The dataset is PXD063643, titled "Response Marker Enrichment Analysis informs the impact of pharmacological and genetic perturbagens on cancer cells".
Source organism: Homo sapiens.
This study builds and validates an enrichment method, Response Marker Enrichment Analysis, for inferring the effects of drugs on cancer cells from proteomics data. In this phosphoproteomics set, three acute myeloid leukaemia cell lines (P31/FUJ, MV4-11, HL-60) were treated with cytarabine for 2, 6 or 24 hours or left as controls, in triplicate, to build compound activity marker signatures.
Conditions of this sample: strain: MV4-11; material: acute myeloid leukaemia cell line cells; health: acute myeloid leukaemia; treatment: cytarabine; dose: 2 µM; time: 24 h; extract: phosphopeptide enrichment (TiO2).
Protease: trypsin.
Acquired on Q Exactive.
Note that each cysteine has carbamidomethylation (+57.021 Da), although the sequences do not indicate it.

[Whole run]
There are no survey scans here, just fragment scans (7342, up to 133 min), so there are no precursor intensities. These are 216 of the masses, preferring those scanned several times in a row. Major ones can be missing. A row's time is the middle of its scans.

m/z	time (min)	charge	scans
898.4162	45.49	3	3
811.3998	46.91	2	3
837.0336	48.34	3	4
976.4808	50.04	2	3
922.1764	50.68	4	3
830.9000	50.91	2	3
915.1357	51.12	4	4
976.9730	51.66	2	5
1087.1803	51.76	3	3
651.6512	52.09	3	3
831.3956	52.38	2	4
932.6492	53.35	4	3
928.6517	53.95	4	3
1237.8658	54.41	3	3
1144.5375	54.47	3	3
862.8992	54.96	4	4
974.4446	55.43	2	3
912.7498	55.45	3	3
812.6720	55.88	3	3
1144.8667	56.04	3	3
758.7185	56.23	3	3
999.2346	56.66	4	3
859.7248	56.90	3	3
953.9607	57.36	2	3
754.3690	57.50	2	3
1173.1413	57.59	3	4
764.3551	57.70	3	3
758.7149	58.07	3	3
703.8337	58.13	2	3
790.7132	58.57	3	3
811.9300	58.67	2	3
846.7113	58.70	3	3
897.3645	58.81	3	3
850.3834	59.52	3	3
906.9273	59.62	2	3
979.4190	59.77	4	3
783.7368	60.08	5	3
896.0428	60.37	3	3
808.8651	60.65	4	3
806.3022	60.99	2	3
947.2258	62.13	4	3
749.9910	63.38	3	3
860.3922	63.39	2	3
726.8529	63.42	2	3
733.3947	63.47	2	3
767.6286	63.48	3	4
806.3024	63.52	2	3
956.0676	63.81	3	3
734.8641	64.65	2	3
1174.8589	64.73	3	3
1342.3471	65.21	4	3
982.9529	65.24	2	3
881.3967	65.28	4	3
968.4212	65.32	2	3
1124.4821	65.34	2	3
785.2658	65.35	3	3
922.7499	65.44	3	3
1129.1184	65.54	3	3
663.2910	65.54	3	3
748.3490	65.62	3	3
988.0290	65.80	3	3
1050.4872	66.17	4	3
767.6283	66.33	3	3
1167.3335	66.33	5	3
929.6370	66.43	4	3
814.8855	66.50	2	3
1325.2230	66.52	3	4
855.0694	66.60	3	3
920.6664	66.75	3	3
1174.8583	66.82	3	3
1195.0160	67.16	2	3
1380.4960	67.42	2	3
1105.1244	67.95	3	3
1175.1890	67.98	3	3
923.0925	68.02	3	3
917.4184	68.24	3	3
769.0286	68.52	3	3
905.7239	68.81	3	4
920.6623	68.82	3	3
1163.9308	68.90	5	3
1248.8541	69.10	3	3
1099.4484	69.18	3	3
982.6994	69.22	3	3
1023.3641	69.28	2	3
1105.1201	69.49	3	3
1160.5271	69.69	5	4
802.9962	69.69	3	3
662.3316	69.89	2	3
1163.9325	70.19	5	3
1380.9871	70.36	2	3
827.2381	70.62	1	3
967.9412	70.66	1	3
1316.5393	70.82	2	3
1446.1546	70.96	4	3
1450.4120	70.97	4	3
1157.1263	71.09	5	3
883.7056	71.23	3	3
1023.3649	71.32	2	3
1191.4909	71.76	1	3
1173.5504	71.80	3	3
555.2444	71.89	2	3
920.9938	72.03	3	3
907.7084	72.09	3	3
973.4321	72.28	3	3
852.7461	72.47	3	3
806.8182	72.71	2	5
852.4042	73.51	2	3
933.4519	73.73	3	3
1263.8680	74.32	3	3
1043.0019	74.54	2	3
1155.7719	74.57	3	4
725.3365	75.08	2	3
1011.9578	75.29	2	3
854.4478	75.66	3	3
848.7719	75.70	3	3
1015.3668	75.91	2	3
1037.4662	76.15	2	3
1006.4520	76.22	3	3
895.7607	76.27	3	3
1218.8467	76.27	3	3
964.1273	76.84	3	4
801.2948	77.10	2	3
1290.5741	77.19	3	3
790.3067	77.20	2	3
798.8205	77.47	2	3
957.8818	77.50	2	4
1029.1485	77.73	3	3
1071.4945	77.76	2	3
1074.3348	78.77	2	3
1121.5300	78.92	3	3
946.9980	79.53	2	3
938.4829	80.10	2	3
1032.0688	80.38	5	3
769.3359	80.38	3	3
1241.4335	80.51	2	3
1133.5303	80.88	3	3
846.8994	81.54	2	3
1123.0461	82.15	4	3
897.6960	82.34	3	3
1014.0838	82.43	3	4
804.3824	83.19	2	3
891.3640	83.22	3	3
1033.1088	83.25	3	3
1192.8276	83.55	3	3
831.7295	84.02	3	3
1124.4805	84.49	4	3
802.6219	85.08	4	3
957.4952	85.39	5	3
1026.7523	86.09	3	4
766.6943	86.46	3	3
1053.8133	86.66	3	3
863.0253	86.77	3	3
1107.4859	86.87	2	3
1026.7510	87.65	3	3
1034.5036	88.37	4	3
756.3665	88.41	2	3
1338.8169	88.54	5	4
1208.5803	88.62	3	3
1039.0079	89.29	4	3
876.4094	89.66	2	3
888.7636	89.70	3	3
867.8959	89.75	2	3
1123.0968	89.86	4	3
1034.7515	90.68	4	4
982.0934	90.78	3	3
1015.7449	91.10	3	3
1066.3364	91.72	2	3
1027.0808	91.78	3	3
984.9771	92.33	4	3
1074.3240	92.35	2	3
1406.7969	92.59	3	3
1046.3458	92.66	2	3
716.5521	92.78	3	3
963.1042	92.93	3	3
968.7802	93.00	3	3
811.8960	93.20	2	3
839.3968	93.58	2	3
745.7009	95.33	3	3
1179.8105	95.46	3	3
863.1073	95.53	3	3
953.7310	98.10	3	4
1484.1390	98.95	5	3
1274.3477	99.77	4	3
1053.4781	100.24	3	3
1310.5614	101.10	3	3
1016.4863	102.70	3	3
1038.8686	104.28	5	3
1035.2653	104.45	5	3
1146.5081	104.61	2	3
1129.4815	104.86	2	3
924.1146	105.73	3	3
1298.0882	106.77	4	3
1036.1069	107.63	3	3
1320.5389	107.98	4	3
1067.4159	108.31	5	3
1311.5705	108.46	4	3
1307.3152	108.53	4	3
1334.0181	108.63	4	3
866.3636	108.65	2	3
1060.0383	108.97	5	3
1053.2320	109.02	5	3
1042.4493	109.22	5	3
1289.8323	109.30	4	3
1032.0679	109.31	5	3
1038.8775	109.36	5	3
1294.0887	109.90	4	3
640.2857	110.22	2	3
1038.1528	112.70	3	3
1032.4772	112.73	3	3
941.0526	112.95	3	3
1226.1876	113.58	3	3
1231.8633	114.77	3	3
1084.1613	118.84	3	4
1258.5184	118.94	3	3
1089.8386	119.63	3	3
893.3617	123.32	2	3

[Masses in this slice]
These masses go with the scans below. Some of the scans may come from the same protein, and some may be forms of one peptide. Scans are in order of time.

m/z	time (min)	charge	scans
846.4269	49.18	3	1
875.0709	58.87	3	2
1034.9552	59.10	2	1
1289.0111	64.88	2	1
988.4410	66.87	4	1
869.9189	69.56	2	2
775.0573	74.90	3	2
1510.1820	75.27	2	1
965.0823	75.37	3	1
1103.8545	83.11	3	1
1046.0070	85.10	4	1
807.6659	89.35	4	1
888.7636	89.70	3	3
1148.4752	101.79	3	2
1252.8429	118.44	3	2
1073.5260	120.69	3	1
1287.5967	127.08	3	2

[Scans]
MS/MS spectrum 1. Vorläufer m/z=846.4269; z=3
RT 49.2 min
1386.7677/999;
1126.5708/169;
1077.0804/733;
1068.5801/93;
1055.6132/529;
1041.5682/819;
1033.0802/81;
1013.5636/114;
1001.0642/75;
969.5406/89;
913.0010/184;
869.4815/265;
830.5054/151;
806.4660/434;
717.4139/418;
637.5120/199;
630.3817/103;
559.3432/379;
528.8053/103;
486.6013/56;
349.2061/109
Putative peptide: TGQAGSLSGS(ph)PKPFSPQLSAPITTK
Match probability: 0.95
Peak assignments:
349.2061	y3
559.3432	y5
630.3817	y6
717.4139	y7
830.5054	y8
1055.6132	y10
1386.7677	y13
806.4660	y15^2
869.4815	y17-H3PO4^2
913.0010	y18-H3PO4^2
969.5406	y19-H3PO4^2
1041.5682	y21-H3PO4^2
1077.0804	y22-H3PO4^2

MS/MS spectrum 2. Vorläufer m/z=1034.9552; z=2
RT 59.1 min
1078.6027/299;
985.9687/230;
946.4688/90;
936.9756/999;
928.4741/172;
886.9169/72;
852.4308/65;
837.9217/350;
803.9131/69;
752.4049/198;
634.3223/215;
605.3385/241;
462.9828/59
Putative peptide: TPS(ph)SEEIS(ph)PTKFPGLYR
Match probability: 0.35
Lower-ranked matches: TPSS(ph)EEIS(ph)PTKFPGLYR (prob. 0.30); T(ph)PSSEEIS(ph)PTKFPGLYR (prob. 0.10); TPS(ph)S(ph)EEISPTKFPGLYR (prob. 0.05); another sequence or form (prob. 0.20)
Positional isomers that this scan does not fully resolve.
Peak assignments, assuming the first:
605.3385	y5
752.4049	y6
1078.6027	y9
886.9169	y15-H3PO4^2
985.9687	precursor-H3PO4^2

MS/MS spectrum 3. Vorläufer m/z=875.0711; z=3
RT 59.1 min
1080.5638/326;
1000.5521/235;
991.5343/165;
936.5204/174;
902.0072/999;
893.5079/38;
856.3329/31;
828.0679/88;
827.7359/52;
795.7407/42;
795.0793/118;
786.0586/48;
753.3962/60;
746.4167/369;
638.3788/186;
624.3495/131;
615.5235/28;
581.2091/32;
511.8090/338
Putative peptide: TS(ph)PCQS(ph)PTISEGPVPSLPIRPSR
Match probability: 0.75
Lower-ranked matches: T(ph)SPCQS(ph)PTISEGPVPSLPIRPSR (prob. 0.15)
Positional isomers that this scan does not fully resolve.
Peak assignments, assuming the first:
511.8090	y9^2
638.3788	y12^2
746.4167	y14^2
902.0072	y17^2
893.5079	y17-NH3^2
936.5204	y18-H3PO4^2
1000.5521	y19-H3PO4^2
1080.5638	y20-H3PO4^2

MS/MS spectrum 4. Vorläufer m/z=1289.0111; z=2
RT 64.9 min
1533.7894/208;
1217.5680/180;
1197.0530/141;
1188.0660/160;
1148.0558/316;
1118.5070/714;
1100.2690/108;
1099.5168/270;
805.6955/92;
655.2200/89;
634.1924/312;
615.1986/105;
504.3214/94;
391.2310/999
Putative peptide: YGVYEDENYEVGS(ph)DDEEIPFK
Match probability: 0.60
Lower-ranked matches: another sequence or form (prob. 0.40)
Peak assignments:
391.2310	y3
504.3214	y4
1118.5070	y10-H3PO4
1217.5680	y11-H3PO4

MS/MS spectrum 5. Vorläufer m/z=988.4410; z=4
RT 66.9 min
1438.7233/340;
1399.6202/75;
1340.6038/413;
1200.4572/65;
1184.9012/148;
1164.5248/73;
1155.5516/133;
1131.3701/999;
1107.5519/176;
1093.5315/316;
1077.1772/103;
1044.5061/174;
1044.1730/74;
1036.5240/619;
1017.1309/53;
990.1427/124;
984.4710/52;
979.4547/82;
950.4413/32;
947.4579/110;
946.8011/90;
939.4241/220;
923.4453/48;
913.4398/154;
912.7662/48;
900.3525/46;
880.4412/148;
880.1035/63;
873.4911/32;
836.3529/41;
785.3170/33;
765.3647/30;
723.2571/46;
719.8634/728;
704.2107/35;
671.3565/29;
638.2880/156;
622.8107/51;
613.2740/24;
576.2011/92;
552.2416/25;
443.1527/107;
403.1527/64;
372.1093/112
Putative peptide: (ac)-MESADFYEAEPRPPMSSHLQS(ph)PPHAPSSAAFGFPR
Match probability: 0.40
Lower-ranked matches: (ac)-MESADFY(ph)EAEPRPPMSSHLQSPPHAPSSAAFGFPR (prob. 0.10); (ac)-MESADFYEAEPRPPMSS(ph)HLQSPPHAPSSAAFGFPR (prob. 0.05); another sequence or form (prob. 0.45)
Positional isomers that this scan does not fully resolve.
Peak assignments, assuming the first:
1036.5240	y10
1107.5519	y11
622.8107	y12^2
1438.7233	y14
719.8634	y14^2
912.7662	y25^3
979.4547	y27^3
576.2011	b5
723.2571	b6
443.1527	b4-H2O
1164.5248	b20-H2O^2

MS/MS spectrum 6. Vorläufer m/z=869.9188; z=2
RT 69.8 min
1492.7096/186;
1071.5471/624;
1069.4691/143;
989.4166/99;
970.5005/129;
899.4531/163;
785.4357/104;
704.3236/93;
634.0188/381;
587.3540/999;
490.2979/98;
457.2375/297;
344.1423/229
Putative peptide: LDLDLTADS(ph)QPPVFK
Match probability: 0.90
Peak assignments:
490.2979	y4
587.3540	y5
457.2375	b4
899.4531	y8-H3PO4
970.5005	y9-H3PO4
1071.5471	y10-H3PO4
1492.7096	y13-H2O
344.1423	int. DLD

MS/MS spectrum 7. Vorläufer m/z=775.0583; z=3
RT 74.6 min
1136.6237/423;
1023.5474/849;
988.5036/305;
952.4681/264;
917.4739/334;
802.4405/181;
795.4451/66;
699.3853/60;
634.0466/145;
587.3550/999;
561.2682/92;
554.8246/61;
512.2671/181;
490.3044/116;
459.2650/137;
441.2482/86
Putative peptide: VS(ph)LERLDLDLTADSQPPVFK
Match probability: 0.90
Peak assignments:
490.3044	y4
587.3550	y5
802.4405	y7
917.4739	y8
988.5036	y9
561.2682	b9^2
795.4451	b7-H3PO4
1023.5474	b9-H3PO4
512.2671	b9-H3PO4^2
1136.6237	b10-H3PO4
441.2482	int. PPVF

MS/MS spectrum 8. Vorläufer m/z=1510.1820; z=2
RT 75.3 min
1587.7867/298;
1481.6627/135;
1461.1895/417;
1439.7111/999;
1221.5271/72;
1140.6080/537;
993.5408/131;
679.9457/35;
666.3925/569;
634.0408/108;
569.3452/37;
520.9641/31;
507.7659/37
Putative peptide: KTSFDQDS(ph)DVDIFPSDFPTEPPSLPR via the M+2 peak
Match probability: 0.25
Lower-ranked matches: KTS(ph)FDQDSDVDIFPSDFPTEPPSLPR via the M+2 peak (prob. 0.20); KT(ph)SFDQDSDVDIFPSDFPTEPPSLPR via the M+2 peak (prob. 0.10); another sequence or form (prob. 0.45)
Positional isomers that this scan does not fully resolve.
Peak assignments, assuming the first:
569.3452	y5
666.3925	y6
993.5408	y9
1140.6080	y10
1439.7111	y13

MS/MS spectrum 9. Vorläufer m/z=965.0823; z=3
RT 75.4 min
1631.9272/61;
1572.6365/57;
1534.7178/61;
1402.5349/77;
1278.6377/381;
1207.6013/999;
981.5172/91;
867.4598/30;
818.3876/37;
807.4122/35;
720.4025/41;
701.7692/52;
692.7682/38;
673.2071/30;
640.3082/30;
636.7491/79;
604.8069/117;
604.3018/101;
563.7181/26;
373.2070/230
Putative peptide: unidentified

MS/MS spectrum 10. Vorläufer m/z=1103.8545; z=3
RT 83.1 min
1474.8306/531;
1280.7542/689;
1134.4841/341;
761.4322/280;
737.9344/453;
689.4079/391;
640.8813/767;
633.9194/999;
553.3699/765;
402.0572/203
Putative peptide: YPLCSADAAVSTT(ph)PPGS(ph)PPPPPPLPEPPVLK
Match probability: 0.10
Lower-ranked matches: YPLCSADAAVS(ph)TT(ph)PPGSPPPPPPLPEPPVLK (prob. 0.10); YPLCS(ph)ADAAVSTT(ph)PPGSPPPPPPLPEPPVLK (prob. 0.10); YPLCSADAAVS(ph)TTPPGS(ph)PPPPPPLPEPPVLK (prob. 0.05); another sequence or form (prob. 0.65)
Positional isomers that this scan does not fully resolve.
Peak assignments, assuming the first:
553.3699	y5
1280.7542	y12
640.8813	y12^2
689.4079	y13^2
737.9344	y14^2

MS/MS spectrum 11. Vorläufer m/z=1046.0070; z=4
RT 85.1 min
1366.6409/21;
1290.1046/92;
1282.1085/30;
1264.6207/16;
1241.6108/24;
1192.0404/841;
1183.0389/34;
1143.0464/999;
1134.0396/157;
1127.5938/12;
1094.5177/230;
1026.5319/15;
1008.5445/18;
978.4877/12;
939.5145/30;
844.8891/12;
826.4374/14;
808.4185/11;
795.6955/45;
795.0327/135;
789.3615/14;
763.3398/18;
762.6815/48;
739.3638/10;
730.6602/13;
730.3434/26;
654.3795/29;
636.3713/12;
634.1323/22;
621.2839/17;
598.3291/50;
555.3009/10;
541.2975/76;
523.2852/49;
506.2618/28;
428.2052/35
Putative peptide: EALNIIGDISTSTVSTPVPPPVDDTWLQSASSHS(ph)PTPQR
Match probability: 0.50
Lower-ranked matches: EALNIIGDISTSTVSTPVPPPVDDTWLQSASS(ph)HSPTPQR (prob. 0.15); EALNIIGDISTSTVSTPVPPPVDDTWLQSAS(ph)SHSPTPQR (prob. 0.15); EALNIIGDISTSTVSTPVPPPVDDTWLQS(ph)ASSHSPTPQR (prob. 0.05); another sequence or form (prob. 0.15)
Positional isomers that this scan does not fully resolve.
Peak assignments, assuming the first:
598.3291	y5
762.6815	y20^3
1192.0404	y21^2
795.0327	y21^3
1290.1046	y23^2
541.2975	b5
654.3795	b6
826.4374	b8
939.5145	b9
1026.5319	b10
1127.5938	b11
978.4877	y9-H3PO4
1264.6207	y12-H3PO4
1094.5177	y20-H3PO4^2
1143.0464	y21-H3PO4^2
1183.0389	y21-H2O^2
523.2852	b5-H2O
636.3713	b6-H2O
808.4185	b8-H2O
1008.5445	b10-H2O
506.2618	int. PPPVD
621.2839	int. PPPVDD

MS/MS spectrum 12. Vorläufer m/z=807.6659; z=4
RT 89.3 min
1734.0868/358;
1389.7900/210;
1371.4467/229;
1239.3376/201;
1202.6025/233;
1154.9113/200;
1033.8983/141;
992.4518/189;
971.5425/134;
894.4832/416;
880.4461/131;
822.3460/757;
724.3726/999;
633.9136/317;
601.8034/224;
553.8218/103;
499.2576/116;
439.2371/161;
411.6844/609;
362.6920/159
Putative peptide: S(ph)PSRDKAVAVFYTIVTPLLNPFIYS(ph)LR
Match probability: 0.25
Lower-ranked matches: S(ph)PSRDKAVAVFYTIVTPLLNPFIY(ph)SLR (prob. 0.20); SPS(ph)RDKAVAVFYTIVTPLLNPFIY(ph)SLR (prob. 0.10); another sequence or form (prob. 0.45)
Positional isomers that this scan does not fully resolve.
Peak assignments, assuming the first:
1202.6025	y9
601.8034	y9^2
822.3460	b7
411.6844	b7^2
992.4518	b9
1389.7900	y24-H3PO4^2
724.3726	b7-H3PO4
362.6920	b7-H3PO4^2
894.4832	b9-H3PO4

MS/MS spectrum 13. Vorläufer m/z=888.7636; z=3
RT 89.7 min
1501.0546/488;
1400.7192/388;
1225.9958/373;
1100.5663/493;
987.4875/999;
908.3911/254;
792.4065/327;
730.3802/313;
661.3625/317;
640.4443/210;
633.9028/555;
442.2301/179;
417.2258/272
Putative peptide: PSS(ph)LLGAAMPASTSAAALQEALENAGR
Match probability: 0.30
Lower-ranked matches: PS(ph)SLLGAAMPASTSAAALQEALENAGR (prob. 0.30); another sequence or form (prob. 0.40)
Positional isomers that this scan does not fully resolve.
Peak assignments, assuming the first:
417.2258	y4
730.3802	y7
987.4875	y9
1100.5663	y10
1400.7192	y14
908.3911	b9
442.2301	int. ALQE

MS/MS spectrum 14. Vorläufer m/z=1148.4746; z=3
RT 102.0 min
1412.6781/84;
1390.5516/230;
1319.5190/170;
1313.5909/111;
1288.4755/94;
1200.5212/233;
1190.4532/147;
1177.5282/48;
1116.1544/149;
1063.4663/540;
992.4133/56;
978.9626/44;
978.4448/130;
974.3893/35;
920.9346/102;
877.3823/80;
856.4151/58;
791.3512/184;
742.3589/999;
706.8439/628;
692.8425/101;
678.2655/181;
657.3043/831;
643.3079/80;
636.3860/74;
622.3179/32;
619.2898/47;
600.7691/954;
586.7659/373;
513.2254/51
Putative peptide: no reliable match

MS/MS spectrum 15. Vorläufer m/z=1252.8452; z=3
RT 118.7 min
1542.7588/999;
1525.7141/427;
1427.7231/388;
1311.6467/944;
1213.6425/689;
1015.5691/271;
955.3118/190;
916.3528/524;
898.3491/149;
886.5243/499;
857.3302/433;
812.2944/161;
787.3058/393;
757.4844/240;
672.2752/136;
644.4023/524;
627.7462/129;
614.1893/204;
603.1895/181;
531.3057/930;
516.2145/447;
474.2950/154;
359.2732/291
Putative peptide: ALEN(deam)GDADEPS(ph)FSDPEDFVDDVS(ph)EEELLGDVLK
Match probability: 0.90
Peak assignments:
474.2950	y4
531.3057	y5
644.4023	y6
757.4844	y7
886.5243	y8
1015.5691	y9
1525.7141	y13
672.2752	b7
787.3058	b8
916.3528	b9
1213.6425	y11-H3PO4
1427.7231	y13-H3PO4
1542.7588	y14-H3PO4
898.3491	b9-H2O
614.1893	int. PS(ph)FSD

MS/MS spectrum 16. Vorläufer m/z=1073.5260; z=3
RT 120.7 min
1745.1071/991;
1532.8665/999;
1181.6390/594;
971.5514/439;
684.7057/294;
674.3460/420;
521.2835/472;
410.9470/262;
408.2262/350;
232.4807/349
Putative peptide: GS(ph)PALLPST(ph)PTM(ox)PLFPHVLDLLAPLDSSR
Match probability: 0.30
Lower-ranked matches: GS(ph)PALLPS(ph)TPTM(ox)PLFPHVLDLLAPLDSSR (prob. 0.15); GS(ph)PALLPSTPT(ph)M(ox)PLFPHVLDLLAPLDSSR (prob. 0.10); another sequence or form (prob. 0.45)
Positional isomers that this scan does not fully resolve.
Peak assignments, assuming the first:
674.3460	y6
971.5514	y9
1532.8665	y14
1181.6390	y11-H2O
408.2262	b5-H3PO4

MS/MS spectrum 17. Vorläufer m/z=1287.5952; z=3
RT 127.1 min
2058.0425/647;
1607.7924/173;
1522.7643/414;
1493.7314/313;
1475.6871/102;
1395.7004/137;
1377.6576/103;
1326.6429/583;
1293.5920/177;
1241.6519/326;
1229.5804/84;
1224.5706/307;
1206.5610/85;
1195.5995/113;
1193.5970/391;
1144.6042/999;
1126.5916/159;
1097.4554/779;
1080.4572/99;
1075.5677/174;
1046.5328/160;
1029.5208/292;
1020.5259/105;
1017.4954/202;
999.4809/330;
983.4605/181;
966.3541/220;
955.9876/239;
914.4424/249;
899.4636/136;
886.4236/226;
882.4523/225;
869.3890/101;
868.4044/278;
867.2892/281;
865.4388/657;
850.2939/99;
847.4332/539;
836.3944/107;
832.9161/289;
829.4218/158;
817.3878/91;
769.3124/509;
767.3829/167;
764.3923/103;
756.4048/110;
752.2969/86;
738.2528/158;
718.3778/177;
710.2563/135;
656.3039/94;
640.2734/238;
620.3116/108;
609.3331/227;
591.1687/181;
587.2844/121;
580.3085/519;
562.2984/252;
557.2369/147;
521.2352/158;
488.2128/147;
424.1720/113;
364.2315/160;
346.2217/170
Putative peptide: HLLSEPSTPLS(ph)PPGPGDVFFPSLDPVPDS(ph)PNFEVI
Match probability: 0.85
Lower-ranked matches: another sequence or form (prob. 0.15)
Peak assignments:
718.3778	y6
1097.4554	y9
1293.5920	y11
364.2315	b3
580.3085	b5
764.3923	b7
865.4388	b8
1075.5677	b10
999.4809	y9-H3PO4
1195.5995	y11-H3PO4
1607.7924	y15-H3PO4
346.2217	b3-H2O
562.2984	b5-H2O
847.4332	b8-H2O
1144.6042	b11-H3PO4
1224.5706	b11-H2O
1241.6519	b12-H3PO4
1475.6871	b14-H2O
832.9161	b17-H3PO4^2
882.4523	b18-H3PO4^2
955.9876	b19-H3PO4^2
2058.0425	b20-H3PO4
1029.5208	b20-H3PO4^2
488.2128	int. PNFE
521.2352	int. PPGPGD
587.2844	int. PNFEV
738.2528	int. PDS(ph)PNF

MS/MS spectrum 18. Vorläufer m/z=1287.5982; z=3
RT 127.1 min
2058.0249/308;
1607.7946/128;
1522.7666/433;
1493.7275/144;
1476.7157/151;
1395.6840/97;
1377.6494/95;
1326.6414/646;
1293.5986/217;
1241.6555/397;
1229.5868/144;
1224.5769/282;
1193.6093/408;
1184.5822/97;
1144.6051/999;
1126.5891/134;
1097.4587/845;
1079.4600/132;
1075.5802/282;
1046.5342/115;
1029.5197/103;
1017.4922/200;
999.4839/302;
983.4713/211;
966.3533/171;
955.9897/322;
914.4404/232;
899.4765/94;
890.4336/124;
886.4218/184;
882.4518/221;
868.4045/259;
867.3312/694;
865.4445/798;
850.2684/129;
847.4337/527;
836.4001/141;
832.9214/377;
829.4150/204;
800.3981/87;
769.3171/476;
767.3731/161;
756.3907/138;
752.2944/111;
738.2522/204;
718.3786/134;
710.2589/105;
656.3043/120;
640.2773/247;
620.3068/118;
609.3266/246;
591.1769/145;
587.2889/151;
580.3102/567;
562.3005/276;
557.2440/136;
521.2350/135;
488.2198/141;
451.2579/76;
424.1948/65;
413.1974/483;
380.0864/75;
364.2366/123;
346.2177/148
The same precursor as scan 17 and at about the same time. Recurring here: scan 17's b3, b5, b8, b10, y6 and y9.
Putative peptide: HLLSEPSTPLS(ph)PPGPGDVFFPSLDPVPDS(ph)PNFEVI
Match probability: 0.85
Lower-ranked matches: another sequence or form (prob. 0.15)
Peak assignments:
718.3786	y6
1097.4587	y9
364.2366	b3
580.3102	b5
865.4445	b8
1075.5802	b10
999.4839	y9-H3PO4
1607.7946	y15-H3PO4
562.3005	b5-H2O
847.4337	b8-H2O
1144.6051	b11-H3PO4
1224.5769	b11-H2O
1241.6555	b12-H3PO4
832.9214	b17-H3PO4^2
882.4518	b18-H3PO4^2
955.9897	b19-H3PO4^2
2058.0249	b20-H3PO4
1029.5197	b20-H3PO4^2
380.0864	int. PDS(ph)
521.2350	int. PPGPGD
609.3266	int. PSLDPV
738.2522	int. PDS(ph)PNF

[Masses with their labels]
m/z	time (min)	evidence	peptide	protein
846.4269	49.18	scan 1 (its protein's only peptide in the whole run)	TGQAGSLSGS(ph)PKPFSPQLSAPITTK	ZMYND8 (rests on one peptide)
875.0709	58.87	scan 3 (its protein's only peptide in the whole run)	TS(ph)PCQS(ph)PTISEGPVPSLPIRPSR (site uncertain)	SYNJ1 (rests on one peptide)
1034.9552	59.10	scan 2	TPS(ph)SEEIS(ph)PTKFPGLYR (site uncertain)	RALBP1
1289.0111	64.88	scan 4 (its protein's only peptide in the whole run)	YGVYEDENYEVGS(ph)DDEEIPFK (uncertain)	RNF113A, if the peptide is right (rests on one peptide)
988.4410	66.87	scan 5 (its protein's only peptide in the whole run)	(ac)-MESADFYEAEPRPPMSSHLQS(ph)PPHAPSSAAFGFPR (only a guess)	CEBPA, if the peptide is right (rests on one peptide)
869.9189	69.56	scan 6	LDLDLTADS(ph)QPPVFK	TRIM28
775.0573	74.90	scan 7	VS(ph)LERLDLDLTADSQPPVFK	TRIM28
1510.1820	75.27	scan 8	KTSFDQDS(ph)DVDIFPSDFPTEPPSLPR via the M+2 peak (only a guess)	TOP2B, if the peptide is right
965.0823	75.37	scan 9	unknown	-
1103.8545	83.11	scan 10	YPLCSADAAVSTT(ph)PPGS(ph)PPPPPPLPEPPVLK (only a guess)	DIDO1, if the peptide is right
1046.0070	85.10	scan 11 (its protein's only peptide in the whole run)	EALNIIGDISTSTVSTPVPPPVDDTWLQSASSHS(ph)PTPQR (site uncertain)	DNM2 (rests on one peptide)
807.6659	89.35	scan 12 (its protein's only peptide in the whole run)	S(ph)PSRDKAVAVFYTIVTPLLNPFIYS(ph)LR (only a guess)	OR2AK2, if the peptide is right (rests on one peptide)
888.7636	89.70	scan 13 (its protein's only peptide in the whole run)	PSS(ph)LLGAAMPASTSAAALQEALENAGR (only a guess)	NUP155, if the peptide is right (rests on one peptide)
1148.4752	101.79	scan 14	unknown	-
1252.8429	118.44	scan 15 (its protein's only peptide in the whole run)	ALEN(deam)GDADEPS(ph)FSDPEDFVDDVS(ph)EEELLGDVLK	EIF3B (rests on one peptide)
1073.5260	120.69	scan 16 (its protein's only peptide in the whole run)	GS(ph)PALLPST(ph)PTM(ox)PLFPHVLDLLAPLDSSR (only a guess)	ZC3H7B, if the peptide is right (rests on one peptide)
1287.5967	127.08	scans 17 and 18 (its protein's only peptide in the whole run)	HLLSEPSTPLS(ph)PPGPGDVFFPSLDPVPDS(ph)PNFEVI	VSIR (rests on one peptide)

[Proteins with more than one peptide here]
- Scans 6 and 7: 2 peptides of Transcription intermediary factor 1-beta (TRIM28, Q13263). These scans cover residues 488-507 of its 835 residues.